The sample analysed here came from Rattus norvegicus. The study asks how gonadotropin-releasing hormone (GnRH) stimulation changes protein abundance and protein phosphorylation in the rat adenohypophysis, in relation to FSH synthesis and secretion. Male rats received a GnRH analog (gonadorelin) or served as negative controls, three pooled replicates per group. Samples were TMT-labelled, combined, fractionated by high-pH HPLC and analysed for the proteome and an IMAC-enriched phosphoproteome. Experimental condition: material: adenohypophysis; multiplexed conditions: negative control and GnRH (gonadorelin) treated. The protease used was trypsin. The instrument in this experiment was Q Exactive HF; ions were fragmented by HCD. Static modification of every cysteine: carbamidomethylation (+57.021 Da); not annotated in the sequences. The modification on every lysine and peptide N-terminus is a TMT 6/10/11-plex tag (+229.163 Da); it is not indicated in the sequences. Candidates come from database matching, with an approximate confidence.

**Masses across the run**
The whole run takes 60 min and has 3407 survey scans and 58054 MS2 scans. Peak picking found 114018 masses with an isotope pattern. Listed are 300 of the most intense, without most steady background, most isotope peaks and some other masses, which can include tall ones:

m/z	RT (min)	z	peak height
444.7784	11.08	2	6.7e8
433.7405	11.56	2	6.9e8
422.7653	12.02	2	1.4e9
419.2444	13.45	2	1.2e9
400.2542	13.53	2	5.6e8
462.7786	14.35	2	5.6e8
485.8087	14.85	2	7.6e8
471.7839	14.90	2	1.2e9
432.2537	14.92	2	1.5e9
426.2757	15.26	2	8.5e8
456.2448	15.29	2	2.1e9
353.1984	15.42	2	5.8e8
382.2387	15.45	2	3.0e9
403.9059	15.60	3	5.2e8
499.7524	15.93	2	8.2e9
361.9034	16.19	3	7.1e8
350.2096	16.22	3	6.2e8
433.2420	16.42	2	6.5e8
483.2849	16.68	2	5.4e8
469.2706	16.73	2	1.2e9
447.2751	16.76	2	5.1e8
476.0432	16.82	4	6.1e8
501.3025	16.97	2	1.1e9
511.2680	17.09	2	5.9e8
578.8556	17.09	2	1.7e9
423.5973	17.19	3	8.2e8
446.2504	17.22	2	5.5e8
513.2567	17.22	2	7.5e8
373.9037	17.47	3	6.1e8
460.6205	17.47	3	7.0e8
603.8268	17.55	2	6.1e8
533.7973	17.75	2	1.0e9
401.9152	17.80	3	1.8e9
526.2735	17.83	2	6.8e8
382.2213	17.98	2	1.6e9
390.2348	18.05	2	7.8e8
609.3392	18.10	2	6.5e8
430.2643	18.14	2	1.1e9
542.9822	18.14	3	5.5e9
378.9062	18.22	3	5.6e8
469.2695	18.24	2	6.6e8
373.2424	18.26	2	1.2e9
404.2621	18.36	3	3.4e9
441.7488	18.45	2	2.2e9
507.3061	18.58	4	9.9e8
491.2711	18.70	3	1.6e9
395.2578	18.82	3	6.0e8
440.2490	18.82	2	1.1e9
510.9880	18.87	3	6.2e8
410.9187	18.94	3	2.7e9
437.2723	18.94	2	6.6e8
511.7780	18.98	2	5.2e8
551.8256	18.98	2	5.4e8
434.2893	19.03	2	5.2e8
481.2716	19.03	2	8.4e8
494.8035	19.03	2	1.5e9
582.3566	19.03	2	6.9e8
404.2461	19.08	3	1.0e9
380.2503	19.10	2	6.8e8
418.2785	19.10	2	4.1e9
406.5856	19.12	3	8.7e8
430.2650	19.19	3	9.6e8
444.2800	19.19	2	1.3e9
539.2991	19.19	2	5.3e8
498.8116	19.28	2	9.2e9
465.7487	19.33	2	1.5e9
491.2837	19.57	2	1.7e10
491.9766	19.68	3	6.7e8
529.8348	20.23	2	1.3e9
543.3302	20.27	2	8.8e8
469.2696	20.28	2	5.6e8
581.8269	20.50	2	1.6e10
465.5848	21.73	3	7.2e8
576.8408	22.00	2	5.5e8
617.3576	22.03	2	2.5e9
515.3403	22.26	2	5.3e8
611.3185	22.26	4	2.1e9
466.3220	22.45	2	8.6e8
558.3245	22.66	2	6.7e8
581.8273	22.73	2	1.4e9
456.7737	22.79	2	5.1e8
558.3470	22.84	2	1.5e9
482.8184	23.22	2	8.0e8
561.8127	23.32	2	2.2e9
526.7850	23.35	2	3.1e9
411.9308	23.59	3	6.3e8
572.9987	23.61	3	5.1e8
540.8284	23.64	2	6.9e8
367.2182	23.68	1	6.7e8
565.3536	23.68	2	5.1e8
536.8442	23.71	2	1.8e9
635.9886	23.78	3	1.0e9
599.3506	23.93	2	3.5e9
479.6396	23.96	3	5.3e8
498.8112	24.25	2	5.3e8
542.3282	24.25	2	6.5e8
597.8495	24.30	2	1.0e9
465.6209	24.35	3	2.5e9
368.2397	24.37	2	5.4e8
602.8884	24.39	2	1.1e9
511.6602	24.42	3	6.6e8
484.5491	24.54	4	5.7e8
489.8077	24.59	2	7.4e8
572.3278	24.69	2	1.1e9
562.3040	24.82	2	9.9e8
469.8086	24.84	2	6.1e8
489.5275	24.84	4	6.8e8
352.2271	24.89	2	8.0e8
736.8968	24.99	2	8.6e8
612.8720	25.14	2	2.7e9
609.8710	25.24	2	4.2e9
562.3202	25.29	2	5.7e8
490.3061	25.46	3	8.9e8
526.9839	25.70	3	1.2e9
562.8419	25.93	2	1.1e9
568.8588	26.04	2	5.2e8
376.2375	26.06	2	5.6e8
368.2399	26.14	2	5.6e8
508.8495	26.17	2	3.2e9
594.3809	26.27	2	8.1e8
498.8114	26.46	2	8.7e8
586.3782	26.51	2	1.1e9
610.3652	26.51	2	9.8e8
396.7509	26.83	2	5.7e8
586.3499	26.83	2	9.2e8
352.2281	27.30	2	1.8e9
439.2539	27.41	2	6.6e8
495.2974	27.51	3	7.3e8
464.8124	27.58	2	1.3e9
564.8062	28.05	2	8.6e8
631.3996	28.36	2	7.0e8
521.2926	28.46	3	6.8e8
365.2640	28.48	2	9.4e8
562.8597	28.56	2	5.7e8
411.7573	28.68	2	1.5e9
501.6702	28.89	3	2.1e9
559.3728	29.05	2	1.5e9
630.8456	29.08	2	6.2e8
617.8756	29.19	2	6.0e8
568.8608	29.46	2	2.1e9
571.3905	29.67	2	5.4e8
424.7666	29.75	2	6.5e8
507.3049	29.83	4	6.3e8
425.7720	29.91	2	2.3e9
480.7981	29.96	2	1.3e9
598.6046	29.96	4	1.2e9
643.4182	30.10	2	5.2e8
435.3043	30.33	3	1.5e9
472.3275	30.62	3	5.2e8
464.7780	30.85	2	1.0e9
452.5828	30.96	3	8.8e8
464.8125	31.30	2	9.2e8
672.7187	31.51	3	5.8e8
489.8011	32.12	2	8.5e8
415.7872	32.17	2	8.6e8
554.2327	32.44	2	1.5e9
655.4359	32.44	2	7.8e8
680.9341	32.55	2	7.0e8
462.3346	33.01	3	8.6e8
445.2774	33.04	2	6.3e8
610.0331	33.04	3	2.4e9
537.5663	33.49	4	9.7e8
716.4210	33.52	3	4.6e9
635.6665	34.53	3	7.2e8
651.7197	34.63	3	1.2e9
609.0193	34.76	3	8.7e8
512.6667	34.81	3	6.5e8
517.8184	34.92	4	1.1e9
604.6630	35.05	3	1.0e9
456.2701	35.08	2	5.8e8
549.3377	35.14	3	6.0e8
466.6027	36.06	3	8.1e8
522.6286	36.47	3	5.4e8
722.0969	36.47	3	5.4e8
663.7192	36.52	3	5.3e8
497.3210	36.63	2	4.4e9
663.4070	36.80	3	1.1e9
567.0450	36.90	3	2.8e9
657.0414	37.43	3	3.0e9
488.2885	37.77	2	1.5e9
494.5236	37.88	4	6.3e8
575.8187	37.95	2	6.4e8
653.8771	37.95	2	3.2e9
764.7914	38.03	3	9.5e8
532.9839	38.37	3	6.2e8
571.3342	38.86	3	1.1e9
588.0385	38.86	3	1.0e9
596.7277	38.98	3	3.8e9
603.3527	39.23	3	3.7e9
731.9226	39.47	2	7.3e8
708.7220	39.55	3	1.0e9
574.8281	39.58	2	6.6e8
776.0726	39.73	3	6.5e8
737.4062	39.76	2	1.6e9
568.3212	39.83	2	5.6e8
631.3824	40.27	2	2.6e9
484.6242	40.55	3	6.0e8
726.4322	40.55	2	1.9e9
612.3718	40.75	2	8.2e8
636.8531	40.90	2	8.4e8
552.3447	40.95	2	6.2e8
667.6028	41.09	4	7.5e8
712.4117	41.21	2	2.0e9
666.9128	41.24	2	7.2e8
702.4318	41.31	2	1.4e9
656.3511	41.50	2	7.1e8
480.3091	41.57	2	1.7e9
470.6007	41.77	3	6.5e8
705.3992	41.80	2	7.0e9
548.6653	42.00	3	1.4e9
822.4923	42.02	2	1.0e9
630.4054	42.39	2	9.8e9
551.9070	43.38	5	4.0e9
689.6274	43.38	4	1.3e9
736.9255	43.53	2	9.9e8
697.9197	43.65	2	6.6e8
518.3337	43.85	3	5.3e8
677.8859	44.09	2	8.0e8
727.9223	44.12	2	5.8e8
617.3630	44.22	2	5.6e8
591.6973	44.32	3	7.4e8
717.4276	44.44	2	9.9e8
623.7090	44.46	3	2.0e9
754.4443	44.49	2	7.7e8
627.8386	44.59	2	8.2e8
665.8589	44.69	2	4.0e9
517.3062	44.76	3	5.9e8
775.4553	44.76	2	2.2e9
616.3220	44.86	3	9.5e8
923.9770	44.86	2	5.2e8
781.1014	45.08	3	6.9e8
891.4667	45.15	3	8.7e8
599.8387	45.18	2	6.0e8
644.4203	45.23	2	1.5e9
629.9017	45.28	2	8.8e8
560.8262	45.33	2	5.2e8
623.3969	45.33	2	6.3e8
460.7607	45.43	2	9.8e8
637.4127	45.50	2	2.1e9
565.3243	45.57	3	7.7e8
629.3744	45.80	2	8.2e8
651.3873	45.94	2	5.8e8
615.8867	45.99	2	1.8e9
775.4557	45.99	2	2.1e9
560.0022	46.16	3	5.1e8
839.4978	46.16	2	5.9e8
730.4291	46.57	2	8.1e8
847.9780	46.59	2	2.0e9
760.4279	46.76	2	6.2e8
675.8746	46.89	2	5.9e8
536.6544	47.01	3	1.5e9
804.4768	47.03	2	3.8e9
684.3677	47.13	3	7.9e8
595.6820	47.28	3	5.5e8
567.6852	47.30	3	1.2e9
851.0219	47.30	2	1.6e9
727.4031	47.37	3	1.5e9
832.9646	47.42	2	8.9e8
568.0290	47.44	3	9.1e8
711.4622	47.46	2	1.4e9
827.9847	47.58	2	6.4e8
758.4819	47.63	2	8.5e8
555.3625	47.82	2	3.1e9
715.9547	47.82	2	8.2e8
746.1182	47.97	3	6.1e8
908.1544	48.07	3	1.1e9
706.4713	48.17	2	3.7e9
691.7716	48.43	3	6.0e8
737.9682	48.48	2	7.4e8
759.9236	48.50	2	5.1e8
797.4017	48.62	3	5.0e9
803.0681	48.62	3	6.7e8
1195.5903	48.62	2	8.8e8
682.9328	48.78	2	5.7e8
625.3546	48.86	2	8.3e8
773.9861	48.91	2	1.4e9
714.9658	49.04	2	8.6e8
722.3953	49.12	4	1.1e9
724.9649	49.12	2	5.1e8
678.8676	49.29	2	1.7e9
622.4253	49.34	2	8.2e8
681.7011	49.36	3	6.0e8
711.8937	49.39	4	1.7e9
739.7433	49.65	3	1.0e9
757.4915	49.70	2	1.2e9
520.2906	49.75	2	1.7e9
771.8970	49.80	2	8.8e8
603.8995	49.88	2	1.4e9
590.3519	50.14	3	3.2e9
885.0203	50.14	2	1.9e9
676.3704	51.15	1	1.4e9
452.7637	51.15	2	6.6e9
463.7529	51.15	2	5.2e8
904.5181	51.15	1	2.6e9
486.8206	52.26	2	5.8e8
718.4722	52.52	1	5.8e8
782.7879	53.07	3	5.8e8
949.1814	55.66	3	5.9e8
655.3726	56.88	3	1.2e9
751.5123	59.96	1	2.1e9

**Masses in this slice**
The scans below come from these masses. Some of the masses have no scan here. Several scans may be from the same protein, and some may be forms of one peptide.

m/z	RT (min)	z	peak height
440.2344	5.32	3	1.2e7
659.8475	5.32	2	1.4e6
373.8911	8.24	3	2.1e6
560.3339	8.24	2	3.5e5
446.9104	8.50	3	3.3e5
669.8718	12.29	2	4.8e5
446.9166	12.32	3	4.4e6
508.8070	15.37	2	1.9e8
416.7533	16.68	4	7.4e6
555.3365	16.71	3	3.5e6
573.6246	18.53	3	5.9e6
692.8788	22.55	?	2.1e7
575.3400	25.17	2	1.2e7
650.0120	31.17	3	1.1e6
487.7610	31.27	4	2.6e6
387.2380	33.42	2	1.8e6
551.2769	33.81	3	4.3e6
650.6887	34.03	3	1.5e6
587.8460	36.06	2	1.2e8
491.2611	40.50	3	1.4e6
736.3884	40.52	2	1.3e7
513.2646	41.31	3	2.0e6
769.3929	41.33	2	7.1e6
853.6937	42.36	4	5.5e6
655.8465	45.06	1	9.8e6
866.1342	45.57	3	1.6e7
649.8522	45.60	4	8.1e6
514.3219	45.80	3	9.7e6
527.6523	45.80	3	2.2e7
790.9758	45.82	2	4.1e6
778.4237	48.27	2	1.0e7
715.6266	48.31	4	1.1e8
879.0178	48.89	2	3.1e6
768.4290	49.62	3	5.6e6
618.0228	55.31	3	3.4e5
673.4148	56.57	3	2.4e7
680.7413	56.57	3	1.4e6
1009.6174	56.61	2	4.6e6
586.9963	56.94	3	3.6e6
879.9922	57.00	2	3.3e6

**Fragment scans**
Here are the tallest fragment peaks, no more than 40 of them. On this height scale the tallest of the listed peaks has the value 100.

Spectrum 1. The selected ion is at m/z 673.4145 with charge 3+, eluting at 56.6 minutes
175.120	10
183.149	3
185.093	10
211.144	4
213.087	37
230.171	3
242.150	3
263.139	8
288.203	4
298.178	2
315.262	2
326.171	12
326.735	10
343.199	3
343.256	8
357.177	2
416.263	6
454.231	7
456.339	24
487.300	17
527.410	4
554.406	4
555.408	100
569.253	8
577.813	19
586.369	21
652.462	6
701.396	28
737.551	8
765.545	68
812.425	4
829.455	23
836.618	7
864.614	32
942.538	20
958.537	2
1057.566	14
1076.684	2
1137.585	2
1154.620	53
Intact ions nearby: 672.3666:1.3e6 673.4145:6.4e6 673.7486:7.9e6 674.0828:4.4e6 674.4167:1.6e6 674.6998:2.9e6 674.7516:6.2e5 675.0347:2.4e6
Peptide matches:
- LLVPLVPDLQDVAQLR (prob. 0.99)
From: Extended synaptotagmin-1 (Esyt1, Q9Z1X1)
Ion assignments: 555.408 b3, 765.545 b5, 1154.620 y10, 213.087 int PD, 864.614 b6, 701.396 y6, 456.339 b2, 829.455 y7, 586.369 y5, 942.538 y8, 577.813 y10 2+, 487.300 y4, 1057.566 y9, 326.171 int PDL, 185.093 int PD-CO, 175.120 y1, 343.256 b1, 737.551 a5, 454.231 int PDLQ, 836.618 a6, 416.263 y3, 652.462 b4, 812.425 y7-NH3, 211.144 int PL, 288.203 y2, 527.410 a3, 183.149 int PL-CO, 230.171 cleaved tag, 242.150 int LQ, 315.262 a1, 1137.585 y10-NH3, 357.177 int DLQ

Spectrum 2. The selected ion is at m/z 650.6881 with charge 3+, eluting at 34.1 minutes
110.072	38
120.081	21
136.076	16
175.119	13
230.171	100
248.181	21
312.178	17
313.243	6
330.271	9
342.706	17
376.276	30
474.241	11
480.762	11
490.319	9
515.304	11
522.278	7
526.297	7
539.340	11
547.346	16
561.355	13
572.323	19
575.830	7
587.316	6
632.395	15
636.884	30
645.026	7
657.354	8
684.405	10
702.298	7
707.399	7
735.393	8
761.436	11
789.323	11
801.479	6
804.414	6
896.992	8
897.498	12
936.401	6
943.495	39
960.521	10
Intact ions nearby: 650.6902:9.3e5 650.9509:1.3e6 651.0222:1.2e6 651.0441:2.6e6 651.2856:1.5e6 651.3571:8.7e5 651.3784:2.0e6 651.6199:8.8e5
Peptide matches:
- AFVHFETQEAANK (prob. 0.99)
From: Polyadenylate-binding protein (Pabpc4, G3V9N0)
Ion assignments: 230.171 cleaved tag, 110.072 imm. H, 376.276 y1, 120.081 imm. F, 342.706 b4 2+, 547.346 b3, 632.395 y4, 561.355 y3, 480.762 b6 2+, 761.436 y5, 960.521 b6, 684.405 b4, 490.319 y2, 522.278 b7-H2O 2+

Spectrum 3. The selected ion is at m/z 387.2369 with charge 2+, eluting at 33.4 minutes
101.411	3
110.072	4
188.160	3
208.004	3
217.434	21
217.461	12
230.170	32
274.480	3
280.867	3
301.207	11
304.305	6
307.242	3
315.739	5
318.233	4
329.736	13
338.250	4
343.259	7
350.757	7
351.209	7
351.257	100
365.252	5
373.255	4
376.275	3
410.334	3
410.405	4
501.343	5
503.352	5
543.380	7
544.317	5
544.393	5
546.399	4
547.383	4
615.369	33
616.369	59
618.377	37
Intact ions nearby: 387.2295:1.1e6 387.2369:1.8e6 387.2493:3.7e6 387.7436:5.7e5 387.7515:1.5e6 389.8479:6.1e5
Peptide matches: not identified

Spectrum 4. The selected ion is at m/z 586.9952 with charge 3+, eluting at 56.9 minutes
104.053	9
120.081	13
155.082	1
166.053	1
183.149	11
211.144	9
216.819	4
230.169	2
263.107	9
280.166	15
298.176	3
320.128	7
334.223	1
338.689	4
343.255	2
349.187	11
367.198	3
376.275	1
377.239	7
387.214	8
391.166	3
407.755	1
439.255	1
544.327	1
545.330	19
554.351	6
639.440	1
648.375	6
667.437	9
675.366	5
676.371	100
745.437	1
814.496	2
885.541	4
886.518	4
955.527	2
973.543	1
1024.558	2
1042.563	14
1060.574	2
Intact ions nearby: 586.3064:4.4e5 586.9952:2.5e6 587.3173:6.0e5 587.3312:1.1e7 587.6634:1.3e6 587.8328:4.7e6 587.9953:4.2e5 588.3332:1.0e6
Peptide matches:
- IPNIFAIGDVVAGPM(ox) (prob. 0.95)
From: Dihydrolipoyl dehydrogenase, mitochondrial (Dld, Q6P6R2)
Ion assignments: 120.081 imm. F, 667.437 b4, 104.053 imm. M, 263.107 y2, 320.128 y3, 554.351 b3, 885.541 b6, 391.166 y4, 343.255 b1, 230.169 cleaved tag, 639.440 a4, 166.053 y1

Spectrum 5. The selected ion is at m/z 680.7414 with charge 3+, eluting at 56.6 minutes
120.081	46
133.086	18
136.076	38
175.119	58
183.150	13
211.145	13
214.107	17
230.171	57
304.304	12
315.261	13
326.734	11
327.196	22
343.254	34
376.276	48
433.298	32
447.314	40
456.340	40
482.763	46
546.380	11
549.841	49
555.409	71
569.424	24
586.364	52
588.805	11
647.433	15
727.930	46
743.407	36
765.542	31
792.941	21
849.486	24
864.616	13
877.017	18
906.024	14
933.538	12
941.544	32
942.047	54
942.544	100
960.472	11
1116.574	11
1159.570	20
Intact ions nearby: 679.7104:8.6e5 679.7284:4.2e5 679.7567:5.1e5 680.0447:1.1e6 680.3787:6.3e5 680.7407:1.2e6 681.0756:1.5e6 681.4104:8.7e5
Against scan 1, this peptide measures about 21.98 Da heavier. The peaks in common include scan 1's b1, b2, b3, b5, b6, y1, y5 and y8. Moved by the same mass, divided by the ion's charge: scan 1's y10 2+ to 588.805.
Peptide matches:
- LLVPLVPDLQDVAQLR plus a sodium ion in place of a proton (+21.982 Da), site not determined (prob. 0.90)
From: Extended synaptotagmin-1 (Esyt1, Q9Z1X1)
Ion assignments: 942.544 y8, 555.409 b3, 175.119 y1, 230.171 cleaved tag, 586.364 y5, 456.340 b2, 743.407 y13 2+, 343.254 b1, 765.542 b5, 849.486 y15 2+, 792.941 y14 2+, 1159.570 y10-NH3, 183.150 int PL-CO, 211.145 int PL, 864.616 b6, 315.261 a1, 588.805 y10 2+

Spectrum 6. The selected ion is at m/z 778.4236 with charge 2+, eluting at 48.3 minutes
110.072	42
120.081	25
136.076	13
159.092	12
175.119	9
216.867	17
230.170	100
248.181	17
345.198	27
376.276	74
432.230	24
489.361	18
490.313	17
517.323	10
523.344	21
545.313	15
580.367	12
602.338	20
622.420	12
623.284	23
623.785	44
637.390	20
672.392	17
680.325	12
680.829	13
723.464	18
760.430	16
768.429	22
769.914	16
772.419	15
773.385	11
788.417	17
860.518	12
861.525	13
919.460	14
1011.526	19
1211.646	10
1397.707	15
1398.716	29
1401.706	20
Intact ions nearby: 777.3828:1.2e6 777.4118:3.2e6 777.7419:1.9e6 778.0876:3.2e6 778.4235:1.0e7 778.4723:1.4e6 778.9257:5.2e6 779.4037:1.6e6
Peptide matches:
- DSLGWMFNK (prob. 0.99)
From: Testican-1 (Spock1, A0A8I6A6U2)
Ion assignments: 230.170 cleaved tag, 376.276 y1, 345.198 b1, 120.081 imm. F, 432.230 b2, 768.429 y4, 637.390 y3, 602.338 b4, 1011.526 y6, 788.417 b5, 769.914 precursor-NH3 2+, 545.313 b3, 919.460 b6, 159.092 imm. W, 517.323 a3, 1211.646 y8

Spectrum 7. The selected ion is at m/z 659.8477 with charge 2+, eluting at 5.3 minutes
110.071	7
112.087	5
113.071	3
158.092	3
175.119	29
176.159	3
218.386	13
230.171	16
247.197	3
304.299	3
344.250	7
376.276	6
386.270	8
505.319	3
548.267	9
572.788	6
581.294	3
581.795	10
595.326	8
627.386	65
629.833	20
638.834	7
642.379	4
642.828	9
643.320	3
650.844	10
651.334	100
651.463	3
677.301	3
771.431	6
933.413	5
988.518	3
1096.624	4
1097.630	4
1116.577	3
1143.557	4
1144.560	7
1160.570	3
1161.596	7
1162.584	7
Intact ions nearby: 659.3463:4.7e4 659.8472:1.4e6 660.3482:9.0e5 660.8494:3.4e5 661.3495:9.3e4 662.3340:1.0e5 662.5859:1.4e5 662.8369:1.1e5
Peptide matches:
- RQQENMQR (prob. 0.95)
From: Eukaryotic translation initiation factor 3 subunit H (Eif3h, Q6P9U8)
Ion assignments: 651.334 precursor-NH3 2+, 175.119 y1, 230.171 cleaved tag, 650.844 precursor-H2O 2+, 548.267 y4, 386.270 b1, 1144.560 b7, 771.431 b4, 572.788 b7 2+, 112.087 imm. R-NH3, 933.413 y7, 642.379 b3, 158.092 y1-NH3, 1116.577 a7, 677.301 y5

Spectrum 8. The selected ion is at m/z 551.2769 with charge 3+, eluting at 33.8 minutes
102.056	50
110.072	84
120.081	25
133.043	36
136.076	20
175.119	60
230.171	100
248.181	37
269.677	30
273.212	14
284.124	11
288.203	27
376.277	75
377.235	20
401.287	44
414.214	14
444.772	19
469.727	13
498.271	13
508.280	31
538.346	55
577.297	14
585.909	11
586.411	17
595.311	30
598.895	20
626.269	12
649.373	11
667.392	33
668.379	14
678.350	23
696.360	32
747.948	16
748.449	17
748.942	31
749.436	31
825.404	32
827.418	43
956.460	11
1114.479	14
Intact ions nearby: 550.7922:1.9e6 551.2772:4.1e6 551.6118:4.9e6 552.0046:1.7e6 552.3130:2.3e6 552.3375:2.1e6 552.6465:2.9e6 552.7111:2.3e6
Peptide matches:
- FMSTECEHLIR (prob. 0.99)
From: Serine/threonine-protein kinase SIK3 (Sik3, M0RD40)
Ion assignments: 230.171 cleaved tag, 110.072 imm. H, 175.119 y1, 538.346 y4, 102.056 imm. E, 401.287 y3, 827.418 y6, 133.043 imm. C(cam), 667.392 y5, 825.404 b5, 696.360 b4, 508.280 b2, 595.311 b3, 269.677 y4 2+, 288.203 y2, 120.081 imm. F, 678.350 b4-H2O, 377.235 b1, 1114.479 b7, 414.214 y6 2+, 577.297 b3-H2O, 469.727 y7-H2O 2+, 626.269 b8 2+, 649.373 y5-H2O, 956.460 y7

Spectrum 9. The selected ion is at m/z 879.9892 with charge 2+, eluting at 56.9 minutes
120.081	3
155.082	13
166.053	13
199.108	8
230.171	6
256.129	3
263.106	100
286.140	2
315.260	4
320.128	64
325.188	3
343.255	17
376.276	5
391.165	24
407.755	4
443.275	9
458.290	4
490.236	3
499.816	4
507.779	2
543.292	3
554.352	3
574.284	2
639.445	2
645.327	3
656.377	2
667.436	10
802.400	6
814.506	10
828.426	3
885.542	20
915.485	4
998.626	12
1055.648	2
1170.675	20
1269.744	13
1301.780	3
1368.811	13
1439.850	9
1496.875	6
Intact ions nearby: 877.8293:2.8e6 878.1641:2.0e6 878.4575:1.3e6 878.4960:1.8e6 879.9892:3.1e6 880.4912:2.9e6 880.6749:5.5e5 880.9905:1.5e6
The same neutral mass as scan 4, at another charge and at about the same time. Shared peaks include that scan's b1, b3, b4, b6, y1, y2, y3 and y4.
Peptide matches:
- IPNIFAIGDVVAGPM(ox) (prob. 0.98)
From: Dihydrolipoyl dehydrogenase, mitochondrial (Dld, Q6P6R2)
Ion assignments: 263.106 y2, 320.128 y3, 391.165 y4, 1170.675 b9, 885.542 b6, 343.255 b1, 1368.811 b11, 1269.744 b10, 166.053 y1, 155.082 int GP, 998.626 b7, 667.436 b4, 814.506 b5, 1439.850 b12, 199.108 y2-CH4SO, 230.171 cleaved tag, 1496.875 b13, 315.260 a1, 256.129 y3-CH4SO, 120.081 imm. F, 543.292 int PNIFA, 554.352 b3, 325.188 int PNI, 490.236 y5, 656.377 int PNIFAI, 286.140 int IGD, 1055.648 b8, 639.445 a4

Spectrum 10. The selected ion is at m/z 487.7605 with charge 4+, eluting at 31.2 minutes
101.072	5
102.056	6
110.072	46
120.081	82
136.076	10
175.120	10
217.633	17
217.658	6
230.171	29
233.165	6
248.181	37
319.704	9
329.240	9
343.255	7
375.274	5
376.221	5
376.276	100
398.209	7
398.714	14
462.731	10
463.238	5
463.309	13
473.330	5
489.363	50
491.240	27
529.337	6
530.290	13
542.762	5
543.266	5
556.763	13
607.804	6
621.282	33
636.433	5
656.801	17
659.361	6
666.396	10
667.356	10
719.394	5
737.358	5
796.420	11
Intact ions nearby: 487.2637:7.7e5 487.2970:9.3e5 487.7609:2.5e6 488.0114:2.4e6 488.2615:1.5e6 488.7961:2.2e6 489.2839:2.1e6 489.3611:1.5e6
Peptide matches:
- YHHQEGMEAFLK (prob. 0.99)
From: Carboxypeptidase M (Cpm, A6IGT0)
Ion assignments: 376.276 y1, 120.081 imm. F, 489.363 y2, 110.072 imm. H, 621.282 b8 2+, 230.171 cleaved tag, 491.240 b6 2+, 656.801 b9 2+, 556.763 b7 2+, 530.290 b2, 667.356 b3, 136.076 imm. Y, 462.731 b5 2+, 398.209 b4 2+, 102.056 imm. E, 636.433 y3, 101.072 imm. Q

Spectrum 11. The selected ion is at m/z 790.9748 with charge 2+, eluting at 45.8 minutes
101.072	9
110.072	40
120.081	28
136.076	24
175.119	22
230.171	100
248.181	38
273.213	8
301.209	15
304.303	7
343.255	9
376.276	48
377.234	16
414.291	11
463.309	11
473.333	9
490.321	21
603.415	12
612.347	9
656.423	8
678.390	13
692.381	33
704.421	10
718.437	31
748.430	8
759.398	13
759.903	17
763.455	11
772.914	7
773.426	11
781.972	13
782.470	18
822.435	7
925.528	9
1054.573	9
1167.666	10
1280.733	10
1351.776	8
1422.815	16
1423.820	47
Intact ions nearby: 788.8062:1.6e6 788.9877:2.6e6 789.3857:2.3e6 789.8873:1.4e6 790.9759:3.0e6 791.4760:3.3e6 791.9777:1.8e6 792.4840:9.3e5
Peptide matches:
- ALLEVVQSGGK with a sodium ion in place of a proton (+21.982 Da); the site is not settled (prob. 0.90)
From: Proteasome subunit alpha type-7 (Psma7, P48004)
Ion assignments: 230.171 cleaved tag, 376.276 y1, 490.321 y3, 782.470 precursor-NH3 2+, 301.209 b1, 678.390 b4, 781.972 precursor-H2O 2+, 414.291 b2, 1280.733 y10, 1167.666 y9, 1054.573 y8, 101.072 imm. Q, 273.213 a1

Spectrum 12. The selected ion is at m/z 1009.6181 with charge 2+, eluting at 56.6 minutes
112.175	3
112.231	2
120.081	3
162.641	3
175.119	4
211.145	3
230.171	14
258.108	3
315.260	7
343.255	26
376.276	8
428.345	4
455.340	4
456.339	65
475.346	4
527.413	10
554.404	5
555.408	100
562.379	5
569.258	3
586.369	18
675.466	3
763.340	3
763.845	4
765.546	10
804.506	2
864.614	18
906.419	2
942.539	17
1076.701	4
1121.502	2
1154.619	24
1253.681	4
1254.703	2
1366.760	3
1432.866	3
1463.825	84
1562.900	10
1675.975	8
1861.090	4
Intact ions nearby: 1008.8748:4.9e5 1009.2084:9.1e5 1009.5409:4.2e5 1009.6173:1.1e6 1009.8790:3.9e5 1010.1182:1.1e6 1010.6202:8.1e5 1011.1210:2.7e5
The same neutral mass as scan 1, in a different charge state and at about the same time. The peaks in common include scan 1's b2, b3, b5, b6, y1, y5, y8 and y10.
Peptide matches:
- LLVPLVPDLQDVAQLR (prob. 0.99)
From: Extended synaptotagmin-1 (Esyt1, Q9Z1X1)
Ion assignments: 555.408 b3, 1463.825 y13, 456.339 b2, 343.255 b1, 1154.619 y10, 864.614 b6, 586.369 y5, 942.539 y8, 230.171 cleaved tag, 527.413 a3, 1562.900 y14, 765.546 b5, 1675.975 y15, 315.260 a1, 428.345 a2, 175.119 y1, 1253.681 y11, 1076.701 b8, 211.145 int PL, 1366.760 y12, 1432.866 b11, 569.258 int PDLQD

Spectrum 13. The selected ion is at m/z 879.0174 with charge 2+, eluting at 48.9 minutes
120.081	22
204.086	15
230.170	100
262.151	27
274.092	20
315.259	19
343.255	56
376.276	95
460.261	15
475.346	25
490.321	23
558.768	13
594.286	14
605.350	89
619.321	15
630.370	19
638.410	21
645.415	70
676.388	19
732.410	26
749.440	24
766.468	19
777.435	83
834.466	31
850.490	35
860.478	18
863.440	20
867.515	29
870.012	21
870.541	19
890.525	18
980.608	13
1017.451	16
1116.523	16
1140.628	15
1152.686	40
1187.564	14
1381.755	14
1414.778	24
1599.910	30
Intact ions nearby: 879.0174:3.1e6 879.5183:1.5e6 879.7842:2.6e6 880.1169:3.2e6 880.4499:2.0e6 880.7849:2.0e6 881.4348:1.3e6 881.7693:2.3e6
Peptide matches:
- LFDATLTQYVK (prob. 0.99)
From: Tetratricopeptide repeat protein 38 (Ttc38, D4ACL2)
Ion assignments: 230.170 cleaved tag, 376.276 y1, 605.350 b3, 777.435 b5, 343.255 b1, 1152.686 y8, 850.490 y5-NH3, 867.515 y5, 475.346 y2, 749.440 y4-NH3, 1414.778 y10, 490.321 b2, 120.081 imm. F, 638.410 y3, 870.012 precursor-H2O 2+, 766.468 y4, 676.388 b4, 315.259 a1, 890.525 b6, 1381.755 b10, 980.608 y6

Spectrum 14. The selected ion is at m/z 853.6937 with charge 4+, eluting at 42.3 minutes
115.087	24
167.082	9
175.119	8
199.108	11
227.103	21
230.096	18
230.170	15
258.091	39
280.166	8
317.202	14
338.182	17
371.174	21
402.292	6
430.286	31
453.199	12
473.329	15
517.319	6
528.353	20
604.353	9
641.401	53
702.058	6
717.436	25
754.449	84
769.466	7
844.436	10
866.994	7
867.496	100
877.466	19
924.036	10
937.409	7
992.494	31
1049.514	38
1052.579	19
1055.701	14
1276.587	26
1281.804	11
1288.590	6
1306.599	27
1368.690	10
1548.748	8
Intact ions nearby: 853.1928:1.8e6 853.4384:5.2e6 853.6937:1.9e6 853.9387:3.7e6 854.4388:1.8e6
Peptide matches:
- SLSSLCDGPCPCLPEPEPEPQKPK at M+2 (prob. 0.99)
From: Testican-1 (Spock1, A0A8I6A6U2)
Ion assignments: 867.496 y11 2+, 754.449 y9 2+, 641.401 y7 2+, 258.091 int PC, 1049.514 b8, 430.286 b2, 992.494 b7, 1306.599 b10, 717.436 b5, 227.103 int PE, 371.174 int PCL, 528.353 y5 2+, 1052.579 y14 2+, 877.466 b6, 230.096 int PC-CO, 473.329 y2, 230.170 cleaved tag, 317.202 b1, 1055.701 y5, 453.199 int PEPE, 1281.804 y7, 199.108 int PE-CO, 924.036 y12 2+, 604.353 b4, 702.058 y14 3+, 1288.590 b10-H2O, 402.292 a2, 517.319 b3

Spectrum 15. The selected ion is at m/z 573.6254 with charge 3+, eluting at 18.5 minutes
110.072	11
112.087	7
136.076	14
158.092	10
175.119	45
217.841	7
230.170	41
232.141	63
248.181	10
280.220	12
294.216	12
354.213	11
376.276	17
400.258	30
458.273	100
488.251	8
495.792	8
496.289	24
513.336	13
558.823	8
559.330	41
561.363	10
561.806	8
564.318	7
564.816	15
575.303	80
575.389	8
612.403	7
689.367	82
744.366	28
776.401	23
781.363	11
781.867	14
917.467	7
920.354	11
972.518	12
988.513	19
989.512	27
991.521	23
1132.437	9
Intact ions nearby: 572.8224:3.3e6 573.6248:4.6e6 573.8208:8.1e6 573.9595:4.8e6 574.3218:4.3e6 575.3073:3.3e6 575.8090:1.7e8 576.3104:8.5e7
Peptide matches:
- KPDCYYSN(deam)GR (prob. 0.99)
From: Carboxypeptidase M (Cpm, A6IGT0)
Ion assignments: 232.141 y2, 175.119 y1, 230.170 cleaved tag, 400.258 b3 2+, 744.366 b8 2+, 136.076 imm. Y, 294.216 b1 2+, 920.354 y7, 158.092 y1-NH3, 1132.437 y9, 561.806 b5 2+, 112.087 imm. R-NH3

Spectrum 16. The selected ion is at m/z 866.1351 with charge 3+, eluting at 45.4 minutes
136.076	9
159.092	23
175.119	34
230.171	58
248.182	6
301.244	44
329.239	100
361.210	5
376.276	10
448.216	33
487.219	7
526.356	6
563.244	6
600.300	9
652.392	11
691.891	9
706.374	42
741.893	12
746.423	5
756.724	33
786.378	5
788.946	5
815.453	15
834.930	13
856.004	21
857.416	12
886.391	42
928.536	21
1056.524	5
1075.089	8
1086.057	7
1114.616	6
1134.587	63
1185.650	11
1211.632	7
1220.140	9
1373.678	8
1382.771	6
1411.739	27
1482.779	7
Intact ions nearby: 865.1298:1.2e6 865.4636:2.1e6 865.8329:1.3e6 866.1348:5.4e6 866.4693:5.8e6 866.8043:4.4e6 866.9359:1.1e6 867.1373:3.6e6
Peptide matches:
- VPPEYLWAPAKPPEDASDR (prob. 0.99)
From: Selenoprotein M (Selenom, A0A0G2JZZ4)
Ion assignments: 329.239 b1, 1134.587 y18 2+, 230.171 cleaved tag, 301.244 a1, 886.391 y8, 706.374 y11 2+, 175.119 y1, 756.724 y18 3+, 448.216 y4, 1411.739 y11, 159.092 imm. W, 928.536 b6, 856.004 b11 2+, 815.453 b5, 834.930 y13 2+, 741.893 y12 2+, 652.392 b4, 1185.650 b8, 136.076 imm. Y, 600.300 int PPEYL, 1075.089 b15 2+, 1086.057 y17 2+, 1211.632 b18 2+, 1482.779 y12, 487.219 int PPEY, 526.356 int PAK, 563.244 y5, 1114.616 b7

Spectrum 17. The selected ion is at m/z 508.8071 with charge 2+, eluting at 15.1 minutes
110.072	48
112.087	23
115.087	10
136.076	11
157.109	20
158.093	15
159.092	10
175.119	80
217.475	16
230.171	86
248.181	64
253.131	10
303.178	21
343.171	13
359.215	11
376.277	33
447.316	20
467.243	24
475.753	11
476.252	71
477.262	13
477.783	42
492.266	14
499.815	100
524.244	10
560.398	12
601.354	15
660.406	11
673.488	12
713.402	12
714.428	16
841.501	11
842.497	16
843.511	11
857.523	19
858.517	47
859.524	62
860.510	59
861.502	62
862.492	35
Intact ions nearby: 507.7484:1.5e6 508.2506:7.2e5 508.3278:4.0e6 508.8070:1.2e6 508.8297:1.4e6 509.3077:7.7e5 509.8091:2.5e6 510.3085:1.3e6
Peptide matches:
- AVSNLQR (prob. 0.65)
- ANSVLQR (prob. 0.10)
- QVGSIQR (prob. 0.10)
Different peptides fit this precursor.
From: LIM and senescent cell antigen-like-containing domain protein (RGD1560732_predicted, A6K3T2), if the peptide is right
Ion assignments, assuming the first: 230.171 cleaved tag, 175.119 y1, 112.087 imm. R-NH3, 303.178 y2, 157.109 y1-H2O, 714.428 b5, 842.497 b6, 601.354 b4, 158.093 y1-NH3

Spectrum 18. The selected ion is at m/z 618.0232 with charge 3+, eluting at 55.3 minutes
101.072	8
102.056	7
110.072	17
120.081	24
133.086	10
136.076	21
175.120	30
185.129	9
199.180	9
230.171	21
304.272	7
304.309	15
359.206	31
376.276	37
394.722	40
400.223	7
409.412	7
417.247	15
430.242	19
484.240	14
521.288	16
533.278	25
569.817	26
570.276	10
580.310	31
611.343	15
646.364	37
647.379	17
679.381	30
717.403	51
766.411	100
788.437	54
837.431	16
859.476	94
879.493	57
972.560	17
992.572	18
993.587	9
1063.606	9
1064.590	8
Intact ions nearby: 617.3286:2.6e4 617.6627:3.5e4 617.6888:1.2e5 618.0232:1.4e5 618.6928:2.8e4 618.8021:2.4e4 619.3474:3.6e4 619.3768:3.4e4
Peptide matches:
- SSELAAALLSVYLER at M+1 (prob. 0.99)
From: Extended synaptotagmin-1 (Esyt1, Q9Z1X1)
Ion assignments: 766.411 y6, 859.476 b7, 879.493 y7, 788.437 b6, 717.403 b5, 646.364 b4, 580.310 y4, 175.120 y1, 679.381 y5, 533.278 b3, 136.076 imm. Y, 230.171 cleaved tag, 992.572 y8, 972.560 b8, 417.247 y3, 185.129 int LA, 400.223 y3-NH3, 102.056 imm. E

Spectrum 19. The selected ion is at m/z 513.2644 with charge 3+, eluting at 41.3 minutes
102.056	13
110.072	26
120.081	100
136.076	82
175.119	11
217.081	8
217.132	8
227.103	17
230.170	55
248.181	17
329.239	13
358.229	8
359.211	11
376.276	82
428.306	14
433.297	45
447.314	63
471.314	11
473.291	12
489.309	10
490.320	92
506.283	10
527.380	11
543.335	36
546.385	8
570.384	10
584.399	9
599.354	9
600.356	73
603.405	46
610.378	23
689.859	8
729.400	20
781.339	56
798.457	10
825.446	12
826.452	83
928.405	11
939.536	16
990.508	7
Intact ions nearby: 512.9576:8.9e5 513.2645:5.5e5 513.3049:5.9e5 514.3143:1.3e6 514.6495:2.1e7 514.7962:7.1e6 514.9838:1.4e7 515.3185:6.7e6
Peptide matches:
- EFCDFYAK (prob. 0.99)
From: LIM and senescent cell antigen-like-containing domain protein (RGD1560732_predicted, A6K3T2)
Ion assignments: 120.081 imm. F, 136.076 imm. Y, 376.276 y1, 447.314 y2, 781.339 b4, 230.170 cleaved tag, 610.378 y3, 102.056 imm. E, 928.405 b5, 359.211 b1, 506.283 b2

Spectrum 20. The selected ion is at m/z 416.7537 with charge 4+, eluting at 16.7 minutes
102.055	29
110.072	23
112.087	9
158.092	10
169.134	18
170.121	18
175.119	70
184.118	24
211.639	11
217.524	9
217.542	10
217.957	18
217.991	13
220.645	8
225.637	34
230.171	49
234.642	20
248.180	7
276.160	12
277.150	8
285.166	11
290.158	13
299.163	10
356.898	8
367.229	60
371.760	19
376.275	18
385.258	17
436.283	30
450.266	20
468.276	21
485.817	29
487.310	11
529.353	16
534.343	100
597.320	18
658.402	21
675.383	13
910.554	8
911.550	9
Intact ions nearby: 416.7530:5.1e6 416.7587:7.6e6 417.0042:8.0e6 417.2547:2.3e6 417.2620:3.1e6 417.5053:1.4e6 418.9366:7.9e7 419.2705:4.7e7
Peptide matches:
- HTEPVEKPLR (prob. 0.99)
From: Telomeric repeat-binding factor (Terf2, D3ZJF7)
Ion assignments: 534.343 y7 2+, 175.119 y1, 367.229 b1, 230.171 cleaved tag, 225.637 b2-H2O 2+, 436.283 y5 2+, 102.055 imm. E, 485.817 y6 2+, 184.118 b1 2+, 110.072 imm. H, 468.276 b2, 450.266 b2-H2O, 234.642 b2 2+, 371.760 y4 2+, 597.320 b3, 385.258 y3, 290.158 b3-H2O 2+, 487.310 int EK, 299.163 b3 2+, 158.092 y1-NH3, 112.087 imm. R-NH3, 248.180 y4 3+

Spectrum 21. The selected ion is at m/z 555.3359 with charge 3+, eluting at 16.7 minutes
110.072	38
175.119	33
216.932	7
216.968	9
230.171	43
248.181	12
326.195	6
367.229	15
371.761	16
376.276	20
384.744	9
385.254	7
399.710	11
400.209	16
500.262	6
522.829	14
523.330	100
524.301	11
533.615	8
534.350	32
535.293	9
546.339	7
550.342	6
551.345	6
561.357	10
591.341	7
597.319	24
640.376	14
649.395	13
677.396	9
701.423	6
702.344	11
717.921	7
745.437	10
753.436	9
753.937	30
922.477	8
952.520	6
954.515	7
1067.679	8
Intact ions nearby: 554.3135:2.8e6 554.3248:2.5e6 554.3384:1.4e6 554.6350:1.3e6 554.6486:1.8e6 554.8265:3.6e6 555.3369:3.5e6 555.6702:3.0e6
Same neutral mass as scan 20, in a different charge state and at about the same time. The peaks in common include scan 20's b1, b3, y1, y3, y4 2+ and y7 2+.
Peptide matches:
- HTEPVEKPLR (prob. 0.99)
From: Telomeric repeat-binding factor (Terf2, D3ZJF7)
Ion assignments: 230.171 cleaved tag, 110.072 imm. H, 175.119 y1, 534.350 y7 2+, 597.319 b3, 371.761 y4 2+, 367.229 b1, 640.376 b7 2+, 649.395 y9 2+, 745.437 b9 2+, 1067.679 y7, 922.477 b6, 385.254 y3

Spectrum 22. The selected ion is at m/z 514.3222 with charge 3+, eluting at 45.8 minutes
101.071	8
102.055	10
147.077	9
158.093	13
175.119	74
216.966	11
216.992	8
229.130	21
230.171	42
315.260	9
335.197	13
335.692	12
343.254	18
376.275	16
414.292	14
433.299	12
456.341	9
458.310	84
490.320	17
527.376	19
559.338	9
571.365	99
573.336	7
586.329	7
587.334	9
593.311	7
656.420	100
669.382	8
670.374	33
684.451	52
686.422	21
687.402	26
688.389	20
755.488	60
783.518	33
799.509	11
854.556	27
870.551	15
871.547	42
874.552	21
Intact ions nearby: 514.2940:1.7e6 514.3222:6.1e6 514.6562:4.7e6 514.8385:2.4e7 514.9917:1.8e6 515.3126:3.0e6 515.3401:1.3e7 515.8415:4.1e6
Relative to scan 11, the neutral mass is about 39.99 Da lighter. The peaks in common include scan 11's b2, y1 and y3.
Peptide matches:
- ALLEVVQS(-h2o)GGK (prob. 0.90)
From: Proteasome subunit alpha type-7 (Psma7, P48004)
Ion assignments: 656.420 b4, 755.488 b5, 230.171 cleaved tag, 670.374 y5-NH3, 854.556 b6, 687.402 y5, 527.376 b3, 490.320 y3, 376.275 y1, 414.292 b2, 335.197 y5-H2O 2+, 433.299 y2, 335.692 y5-NH3 2+, 102.055 imm. E, 559.338 y4, 101.071 imm. Q

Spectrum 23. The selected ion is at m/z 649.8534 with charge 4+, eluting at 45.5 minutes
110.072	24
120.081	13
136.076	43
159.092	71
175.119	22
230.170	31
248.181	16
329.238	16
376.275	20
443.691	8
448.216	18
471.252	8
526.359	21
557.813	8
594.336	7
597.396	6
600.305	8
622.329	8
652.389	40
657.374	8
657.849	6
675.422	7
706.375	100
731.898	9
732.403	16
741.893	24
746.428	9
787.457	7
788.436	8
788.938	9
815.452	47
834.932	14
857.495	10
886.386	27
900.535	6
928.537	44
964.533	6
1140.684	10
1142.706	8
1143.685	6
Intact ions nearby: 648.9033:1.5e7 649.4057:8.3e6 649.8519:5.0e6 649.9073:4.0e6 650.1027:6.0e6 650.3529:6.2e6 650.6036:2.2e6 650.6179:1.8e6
Same neutral mass as scan 16, in a different charge state and at about the same time. Shared peaks include that scan's b5, b6, y1, y4, y8, y11 2+, y12 2+ and y13 2+.
Peptide matches:
- VPPEYLWAPAKPPEDASDR (prob. 0.99)
From: Selenoprotein M (Selenom, A0A0G2JZZ4)
Ion assignments: 706.375 y11 2+, 159.092 imm. W, 815.452 b5, 928.537 b6, 136.076 imm. Y, 652.389 b4, 230.170 cleaved tag, 886.386 y8, 741.893 y12 2+, 175.119 y1, 526.359 int PAK, 448.216 y4, 329.238 b1, 834.932 y13 2+, 622.329 y9 2+, 471.252 y11 3+, 600.305 int PPEYL, 787.457 a5, 900.535 a6, 597.396 int APAK, 657.849 y10 2+

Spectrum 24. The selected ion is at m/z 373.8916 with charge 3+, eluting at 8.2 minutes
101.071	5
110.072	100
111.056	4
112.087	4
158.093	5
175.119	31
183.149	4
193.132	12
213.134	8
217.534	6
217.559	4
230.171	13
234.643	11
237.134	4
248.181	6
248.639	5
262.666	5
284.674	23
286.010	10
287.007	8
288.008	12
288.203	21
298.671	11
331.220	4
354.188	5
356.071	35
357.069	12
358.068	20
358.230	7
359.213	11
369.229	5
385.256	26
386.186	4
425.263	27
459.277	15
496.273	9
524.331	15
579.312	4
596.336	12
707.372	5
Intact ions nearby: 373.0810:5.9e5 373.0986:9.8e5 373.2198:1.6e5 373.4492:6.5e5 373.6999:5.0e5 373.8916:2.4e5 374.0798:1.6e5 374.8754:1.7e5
Peptide matches:
- QTHVHLR (prob. 0.99)
From: Kelch repeat and BTB (POZ) domain containing 2 (Predicted), isoform CRA_a (Kbtbd2, A6K117)
Ion assignments: 110.072 imm. H, 175.119 y1, 425.263 y3, 288.203 y2, 524.331 y4, 459.277 b2, 230.171 cleaved tag, 596.336 b3, 298.671 b3 2+, 213.134 y3 2+, 358.230 b1, 101.071 imm. Q, 262.666 y4 2+, 158.093 y1-NH3, 237.134 int HV, 112.087 imm. R-NH3, 579.312 b3-NH3

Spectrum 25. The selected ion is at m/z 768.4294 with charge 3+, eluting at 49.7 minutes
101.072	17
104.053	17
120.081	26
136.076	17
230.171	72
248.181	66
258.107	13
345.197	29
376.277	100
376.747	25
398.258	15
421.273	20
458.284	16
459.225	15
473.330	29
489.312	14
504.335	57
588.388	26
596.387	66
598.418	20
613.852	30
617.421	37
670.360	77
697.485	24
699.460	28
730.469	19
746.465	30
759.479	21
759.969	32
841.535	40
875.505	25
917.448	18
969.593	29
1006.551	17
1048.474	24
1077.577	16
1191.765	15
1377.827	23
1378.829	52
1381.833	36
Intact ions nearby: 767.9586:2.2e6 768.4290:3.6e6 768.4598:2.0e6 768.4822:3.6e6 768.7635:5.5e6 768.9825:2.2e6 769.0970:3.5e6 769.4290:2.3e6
Peptide matches:
- LAALTAAQQEAMEELQK (prob. 0.99)
From: S-phase cyclin A-associated protein in the ER (Scaper, A0ABK0M1U7)
Ion assignments: 376.277 y1, 230.171 cleaved tag, 504.335 y2, 841.535 b7, 617.421 y3, 746.465 y4, 969.593 b8, 699.460 b5, 875.505 y5, 598.418 b4, 1006.551 y6, 101.072 imm. Q, 104.053 imm. M, 1077.577 y7

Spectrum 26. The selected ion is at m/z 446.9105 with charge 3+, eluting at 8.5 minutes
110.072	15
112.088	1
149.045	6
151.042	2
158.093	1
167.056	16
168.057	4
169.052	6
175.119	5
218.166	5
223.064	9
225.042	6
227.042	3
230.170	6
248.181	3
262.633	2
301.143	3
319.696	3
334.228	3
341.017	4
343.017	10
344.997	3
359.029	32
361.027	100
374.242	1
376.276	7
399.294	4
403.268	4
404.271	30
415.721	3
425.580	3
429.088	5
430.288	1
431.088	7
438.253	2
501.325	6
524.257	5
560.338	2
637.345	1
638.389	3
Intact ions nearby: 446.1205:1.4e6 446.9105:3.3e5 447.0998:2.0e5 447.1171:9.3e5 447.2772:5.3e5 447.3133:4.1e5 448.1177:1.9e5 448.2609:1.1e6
Peptide matches:
- TVAHIHEM(ox)R (prob. 0.40)
- another sequence or form (prob. 0.60)
From: Tetratricopeptide repeat protein 38 (Ttc38, D4ACL2), if the peptide is right
Ion assignments: 110.072 imm. H, 230.170 cleaved tag, 501.325 b3, 524.257 y4-CH4SO, 175.119 y1, 638.389 b4, 319.696 b4 2+, 425.580 precursor-CH4SO 3+, 637.345 y5-CH4SO, 158.093 y1-NH3, 430.288 b2, 112.088 imm. R-NH3

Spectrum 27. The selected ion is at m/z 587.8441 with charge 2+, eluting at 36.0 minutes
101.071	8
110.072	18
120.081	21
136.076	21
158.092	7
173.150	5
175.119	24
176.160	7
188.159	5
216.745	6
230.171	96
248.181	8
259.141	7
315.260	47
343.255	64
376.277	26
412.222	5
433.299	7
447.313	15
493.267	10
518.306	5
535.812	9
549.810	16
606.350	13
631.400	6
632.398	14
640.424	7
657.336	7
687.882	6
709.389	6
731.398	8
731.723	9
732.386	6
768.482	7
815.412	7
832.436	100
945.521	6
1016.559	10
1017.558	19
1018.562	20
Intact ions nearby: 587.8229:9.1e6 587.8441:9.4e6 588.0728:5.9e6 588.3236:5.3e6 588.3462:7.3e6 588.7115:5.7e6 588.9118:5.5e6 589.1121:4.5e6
Peptide matches:
- IPLSQMTR (prob. 0.95)
From: Selenoprotein M (Selenom, A0A0G2JZZ4)
Ion assignments: 832.436 y7, 230.171 cleaved tag, 343.255 b1, 315.260 a1, 175.119 y1, 101.071 imm. Q, 815.412 y7-NH3, 158.092 y1-NH3, 768.482 b5, 259.141 y2-NH3, 640.424 b4

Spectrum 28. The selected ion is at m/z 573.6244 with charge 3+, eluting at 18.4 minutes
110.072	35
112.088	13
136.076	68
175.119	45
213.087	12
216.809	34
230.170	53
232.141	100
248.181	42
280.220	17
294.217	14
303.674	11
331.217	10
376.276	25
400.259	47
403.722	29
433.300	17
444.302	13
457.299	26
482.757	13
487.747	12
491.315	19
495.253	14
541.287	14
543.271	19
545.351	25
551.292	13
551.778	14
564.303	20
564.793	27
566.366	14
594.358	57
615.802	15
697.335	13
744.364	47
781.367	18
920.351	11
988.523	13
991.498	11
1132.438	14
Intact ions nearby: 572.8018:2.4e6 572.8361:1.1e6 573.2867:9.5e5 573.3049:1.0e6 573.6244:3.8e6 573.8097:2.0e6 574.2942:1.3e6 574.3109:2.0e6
Peptide matches:
- KPDCYYSN(deam)GR (prob. 0.30)
- another sequence or form (prob. 0.70)
From: Carboxypeptidase M (Cpm, A6IGT0), if the peptide is right
Ion assignments: 232.141 y2, 136.076 imm. Y, 230.170 cleaved tag, 400.259 b3 2+, 744.364 b8 2+, 175.119 y1, 294.217 b1 2+, 1132.438 y9, 112.088 imm. R-NH3, 920.351 y7

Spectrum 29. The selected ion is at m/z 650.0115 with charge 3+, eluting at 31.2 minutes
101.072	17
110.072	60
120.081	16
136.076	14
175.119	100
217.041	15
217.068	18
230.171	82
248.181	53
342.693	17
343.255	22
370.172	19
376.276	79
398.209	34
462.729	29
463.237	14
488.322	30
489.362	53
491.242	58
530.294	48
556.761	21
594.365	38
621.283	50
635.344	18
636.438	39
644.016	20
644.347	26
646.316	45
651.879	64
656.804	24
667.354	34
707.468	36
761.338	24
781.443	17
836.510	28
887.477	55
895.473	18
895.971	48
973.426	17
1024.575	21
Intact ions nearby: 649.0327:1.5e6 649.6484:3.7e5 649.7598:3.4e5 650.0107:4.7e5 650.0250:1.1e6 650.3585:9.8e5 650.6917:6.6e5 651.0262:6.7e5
The same neutral mass as scan 10, in a different charge state and at about the same time. The peaks in common include that scan's b4 2+, b5 2+, b6 2+, b7 2+, b8 2+, b9 2+, y1 and y2.
Peptide matches:
- YHHQEGMEAFLK (prob. 0.99)
From: Carboxypeptidase M (Cpm, A6IGT0)
Ion assignments: 230.171 cleaved tag, 376.276 y1, 110.072 imm. H, 491.242 b6 2+, 489.362 y2, 621.283 b8 2+, 530.294 b2, 707.468 y4, 398.209 b4 2+, 667.354 b3, 462.729 b5 2+, 836.510 y5, 656.804 b9 2+, 1024.575 y7, 556.761 b7 2+, 101.072 imm. Q, 120.081 imm. F, 136.076 imm. Y

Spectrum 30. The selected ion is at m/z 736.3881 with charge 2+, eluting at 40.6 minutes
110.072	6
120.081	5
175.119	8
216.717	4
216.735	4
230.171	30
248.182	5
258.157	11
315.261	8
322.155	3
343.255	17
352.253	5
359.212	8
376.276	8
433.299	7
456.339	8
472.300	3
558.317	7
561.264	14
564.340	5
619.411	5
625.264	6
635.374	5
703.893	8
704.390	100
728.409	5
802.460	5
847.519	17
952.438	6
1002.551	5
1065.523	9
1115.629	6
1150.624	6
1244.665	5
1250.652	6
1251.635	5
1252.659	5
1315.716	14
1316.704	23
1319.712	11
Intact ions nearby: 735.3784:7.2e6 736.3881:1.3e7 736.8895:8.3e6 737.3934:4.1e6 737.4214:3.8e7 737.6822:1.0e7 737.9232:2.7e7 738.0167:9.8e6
Peptide matches:
- ILYLDSSEM(ox)R (prob. 0.99)
From: Extended synaptotagmin-1 (Esyt1, Q9Z1X1)
Ion assignments: 704.390 precursor-CH4SO 2+, 230.171 cleaved tag, 343.255 b1, 847.519 b5, 561.264 y5-CH4SO, 258.157 y2-CH4SO, 1065.523 y9-CH4SO, 175.119 y1, 315.261 a1, 456.339 b2, 952.438 y8-CH4SO, 1150.624 b8, 625.264 y5, 619.411 b3, 322.155 y2

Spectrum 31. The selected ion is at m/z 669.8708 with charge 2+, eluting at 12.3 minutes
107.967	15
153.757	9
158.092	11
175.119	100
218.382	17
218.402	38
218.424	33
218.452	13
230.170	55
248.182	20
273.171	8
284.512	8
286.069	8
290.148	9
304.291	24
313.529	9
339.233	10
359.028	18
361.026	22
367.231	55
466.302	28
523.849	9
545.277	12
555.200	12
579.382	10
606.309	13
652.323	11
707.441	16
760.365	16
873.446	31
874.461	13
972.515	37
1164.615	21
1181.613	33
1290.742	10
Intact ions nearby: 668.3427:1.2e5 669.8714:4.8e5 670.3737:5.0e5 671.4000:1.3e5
Peptide matches:
- HVIQSPSADR (prob. 0.99)
From: S-phase cyclin A-associated protein in the ER (Scaper, A0ABK0M1U7)
Ion assignments: 175.119 y1, 230.170 cleaved tag, 367.231 b1, 972.515 y9, 873.446 y8, 466.302 b2, 1164.615 b9, 707.441 b4, 760.365 y7, 545.277 y5, 158.092 y1-NH3, 339.233 a1, 579.382 b3, 290.148 y2

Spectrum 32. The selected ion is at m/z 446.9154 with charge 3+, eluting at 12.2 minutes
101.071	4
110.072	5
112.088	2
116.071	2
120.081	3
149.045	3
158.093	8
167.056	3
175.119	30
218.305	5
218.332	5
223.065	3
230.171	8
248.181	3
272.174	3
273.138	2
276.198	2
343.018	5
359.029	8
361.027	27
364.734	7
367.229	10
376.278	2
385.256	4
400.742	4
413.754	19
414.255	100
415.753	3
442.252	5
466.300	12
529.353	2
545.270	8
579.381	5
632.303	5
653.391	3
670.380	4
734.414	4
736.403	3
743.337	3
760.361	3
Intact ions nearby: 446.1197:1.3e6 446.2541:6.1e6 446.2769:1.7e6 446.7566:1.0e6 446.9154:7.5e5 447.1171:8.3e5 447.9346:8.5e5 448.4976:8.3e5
The same neutral mass as scan 31, at another charge and at about the same time. The peaks in common include that scan's b1, b2, b3, y1, y5 and y7.
Peptide matches:
- HVIQSPSADR (prob. 0.99)
From: S-phase cyclin A-associated protein in the ER (Scaper, A0ABK0M1U7)
Ion assignments: 175.119 y1, 466.300 b2, 367.229 b1, 545.270 y5, 158.093 y1-NH3, 230.171 cleaved tag, 110.072 imm. H, 632.303 y6, 579.381 b3, 101.071 imm. Q, 760.361 y7, 743.337 y7-NH3, 112.088 imm. R-NH3, 273.138 y5 2+

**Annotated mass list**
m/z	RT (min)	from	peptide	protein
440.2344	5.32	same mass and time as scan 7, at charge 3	RQQENMQR	Eif3h
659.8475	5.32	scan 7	RQQENMQR	Eif3h
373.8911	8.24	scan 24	QTHVHLR	Kbtbd2
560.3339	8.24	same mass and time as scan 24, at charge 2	QTHVHLR	Kbtbd2
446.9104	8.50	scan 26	TVAHIHEM(ox)R (only a guess)	Ttc38, if the peptide is right
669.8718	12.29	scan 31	HVIQSPSADR	Scaper
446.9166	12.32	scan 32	HVIQSPSADR	Scaper
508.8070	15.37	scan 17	AVSNLQR (uncertain)	LIM and senescent cell antigen-like-containing domain protein (A6K3T2), if the peptide is right
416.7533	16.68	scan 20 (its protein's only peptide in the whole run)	HTEPVEKPLR	Terf2 (rests on one peptide)
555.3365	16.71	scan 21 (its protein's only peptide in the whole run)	HTEPVEKPLR	Terf2 (rests on one peptide)
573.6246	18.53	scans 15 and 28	KPDCYYSN(deam)GR	Cpm
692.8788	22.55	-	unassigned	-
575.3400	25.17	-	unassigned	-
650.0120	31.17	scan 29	YHHQEGMEAFLK	Cpm
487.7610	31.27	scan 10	YHHQEGMEAFLK	Cpm
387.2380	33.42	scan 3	unassigned	-
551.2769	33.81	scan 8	FMSTECEHLIR	Sik3
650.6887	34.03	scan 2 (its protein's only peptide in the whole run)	AFVHFETQEAANK	Pabpc4 (rests on one peptide)
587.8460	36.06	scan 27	IPLSQMTR	Selenom
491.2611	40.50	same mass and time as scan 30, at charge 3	ILYLDSSEM(ox)R	Esyt1
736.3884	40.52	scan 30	ILYLDSSEM(ox)R	Esyt1
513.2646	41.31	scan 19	EFCDFYAK	LIM and senescent cell antigen-like-containing domain protein (A6K3T2)
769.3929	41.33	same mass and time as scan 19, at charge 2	EFCDFYAK	LIM and senescent cell antigen-like-containing domain protein (A6K3T2)
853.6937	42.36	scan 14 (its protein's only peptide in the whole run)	SLSSLCDGPCPCLPEPEPEPQKPK at M+2	Spock1 (rests on one peptide)
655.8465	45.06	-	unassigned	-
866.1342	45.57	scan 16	VPPEYLWAPAKPPEDASDR	Selenom
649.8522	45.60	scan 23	VPPEYLWAPAKPPEDASDR	Selenom
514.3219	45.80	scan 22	ALLEVVQS(-h2o)GGK	Psma7
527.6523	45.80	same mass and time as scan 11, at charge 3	ALLEVVQSGGK + a sodium ion in place of a proton (+21.982 Da) (site open)	Psma7
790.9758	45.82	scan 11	ALLEVVQSGGK, carrying a sodium ion in place of a proton (+21.982 Da) at an undetermined site	Psma7
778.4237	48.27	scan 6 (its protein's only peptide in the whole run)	DSLGWMFNK	Spock1 (rests on one peptide)
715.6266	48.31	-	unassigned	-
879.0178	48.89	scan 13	LFDATLTQYVK	Ttc38
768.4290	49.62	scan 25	LAALTAAQQEAMEELQK	Scaper
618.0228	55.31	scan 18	SSELAAALLSVYLER at M+1	Esyt1
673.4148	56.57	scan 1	LLVPLVPDLQDVAQLR	Esyt1
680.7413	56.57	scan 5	LLVPLVPDLQDVAQLR plus a sodium ion in place of a proton (+21.982 Da), site not determined	Esyt1
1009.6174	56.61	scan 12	LLVPLVPDLQDVAQLR	Esyt1
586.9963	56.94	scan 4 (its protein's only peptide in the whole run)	IPNIFAIGDVVAGPM(ox)	Dld (rests on one peptide)
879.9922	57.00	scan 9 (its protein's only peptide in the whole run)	IPNIFAIGDVVAGPM(ox)	Dld (rests on one peptide)

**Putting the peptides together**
- Scans 1, 5, 12, 18 and 30: 3 peptides of Extended synaptotagmin-1 (Esyt1, Q9Z1X1). These scans cover residues 300-315, 587-596 and 781-795 of its 1088 residues.
- Scans 6 and 14: 2 peptides of Testican-1 (Spock1, A0A8I6A6U2). These scans cover residues 205-228 and 283-291 of its 475 residues.
- Scans 10, 15 and 29: 2 peptides of Carboxypeptidase M (Cpm, A6IGT0). These scans cover residues 22-33 and 135-144 of its 443 residues. Scan 28 may belong here too.
- Scans 16, 23 and 27: 2 peptides of Selenoprotein M (Selenom, A0A0G2JZZ4). These scans cover residues 94-101 and 123-141 of its 144 residues.
- Scans 25, 31 and 32: 2 peptides of S-phase cyclin A-associated protein in the ER (Scaper, A0ABK0M1U7). These scans cover residues 176-185 and 721-737 of its 1392 residues.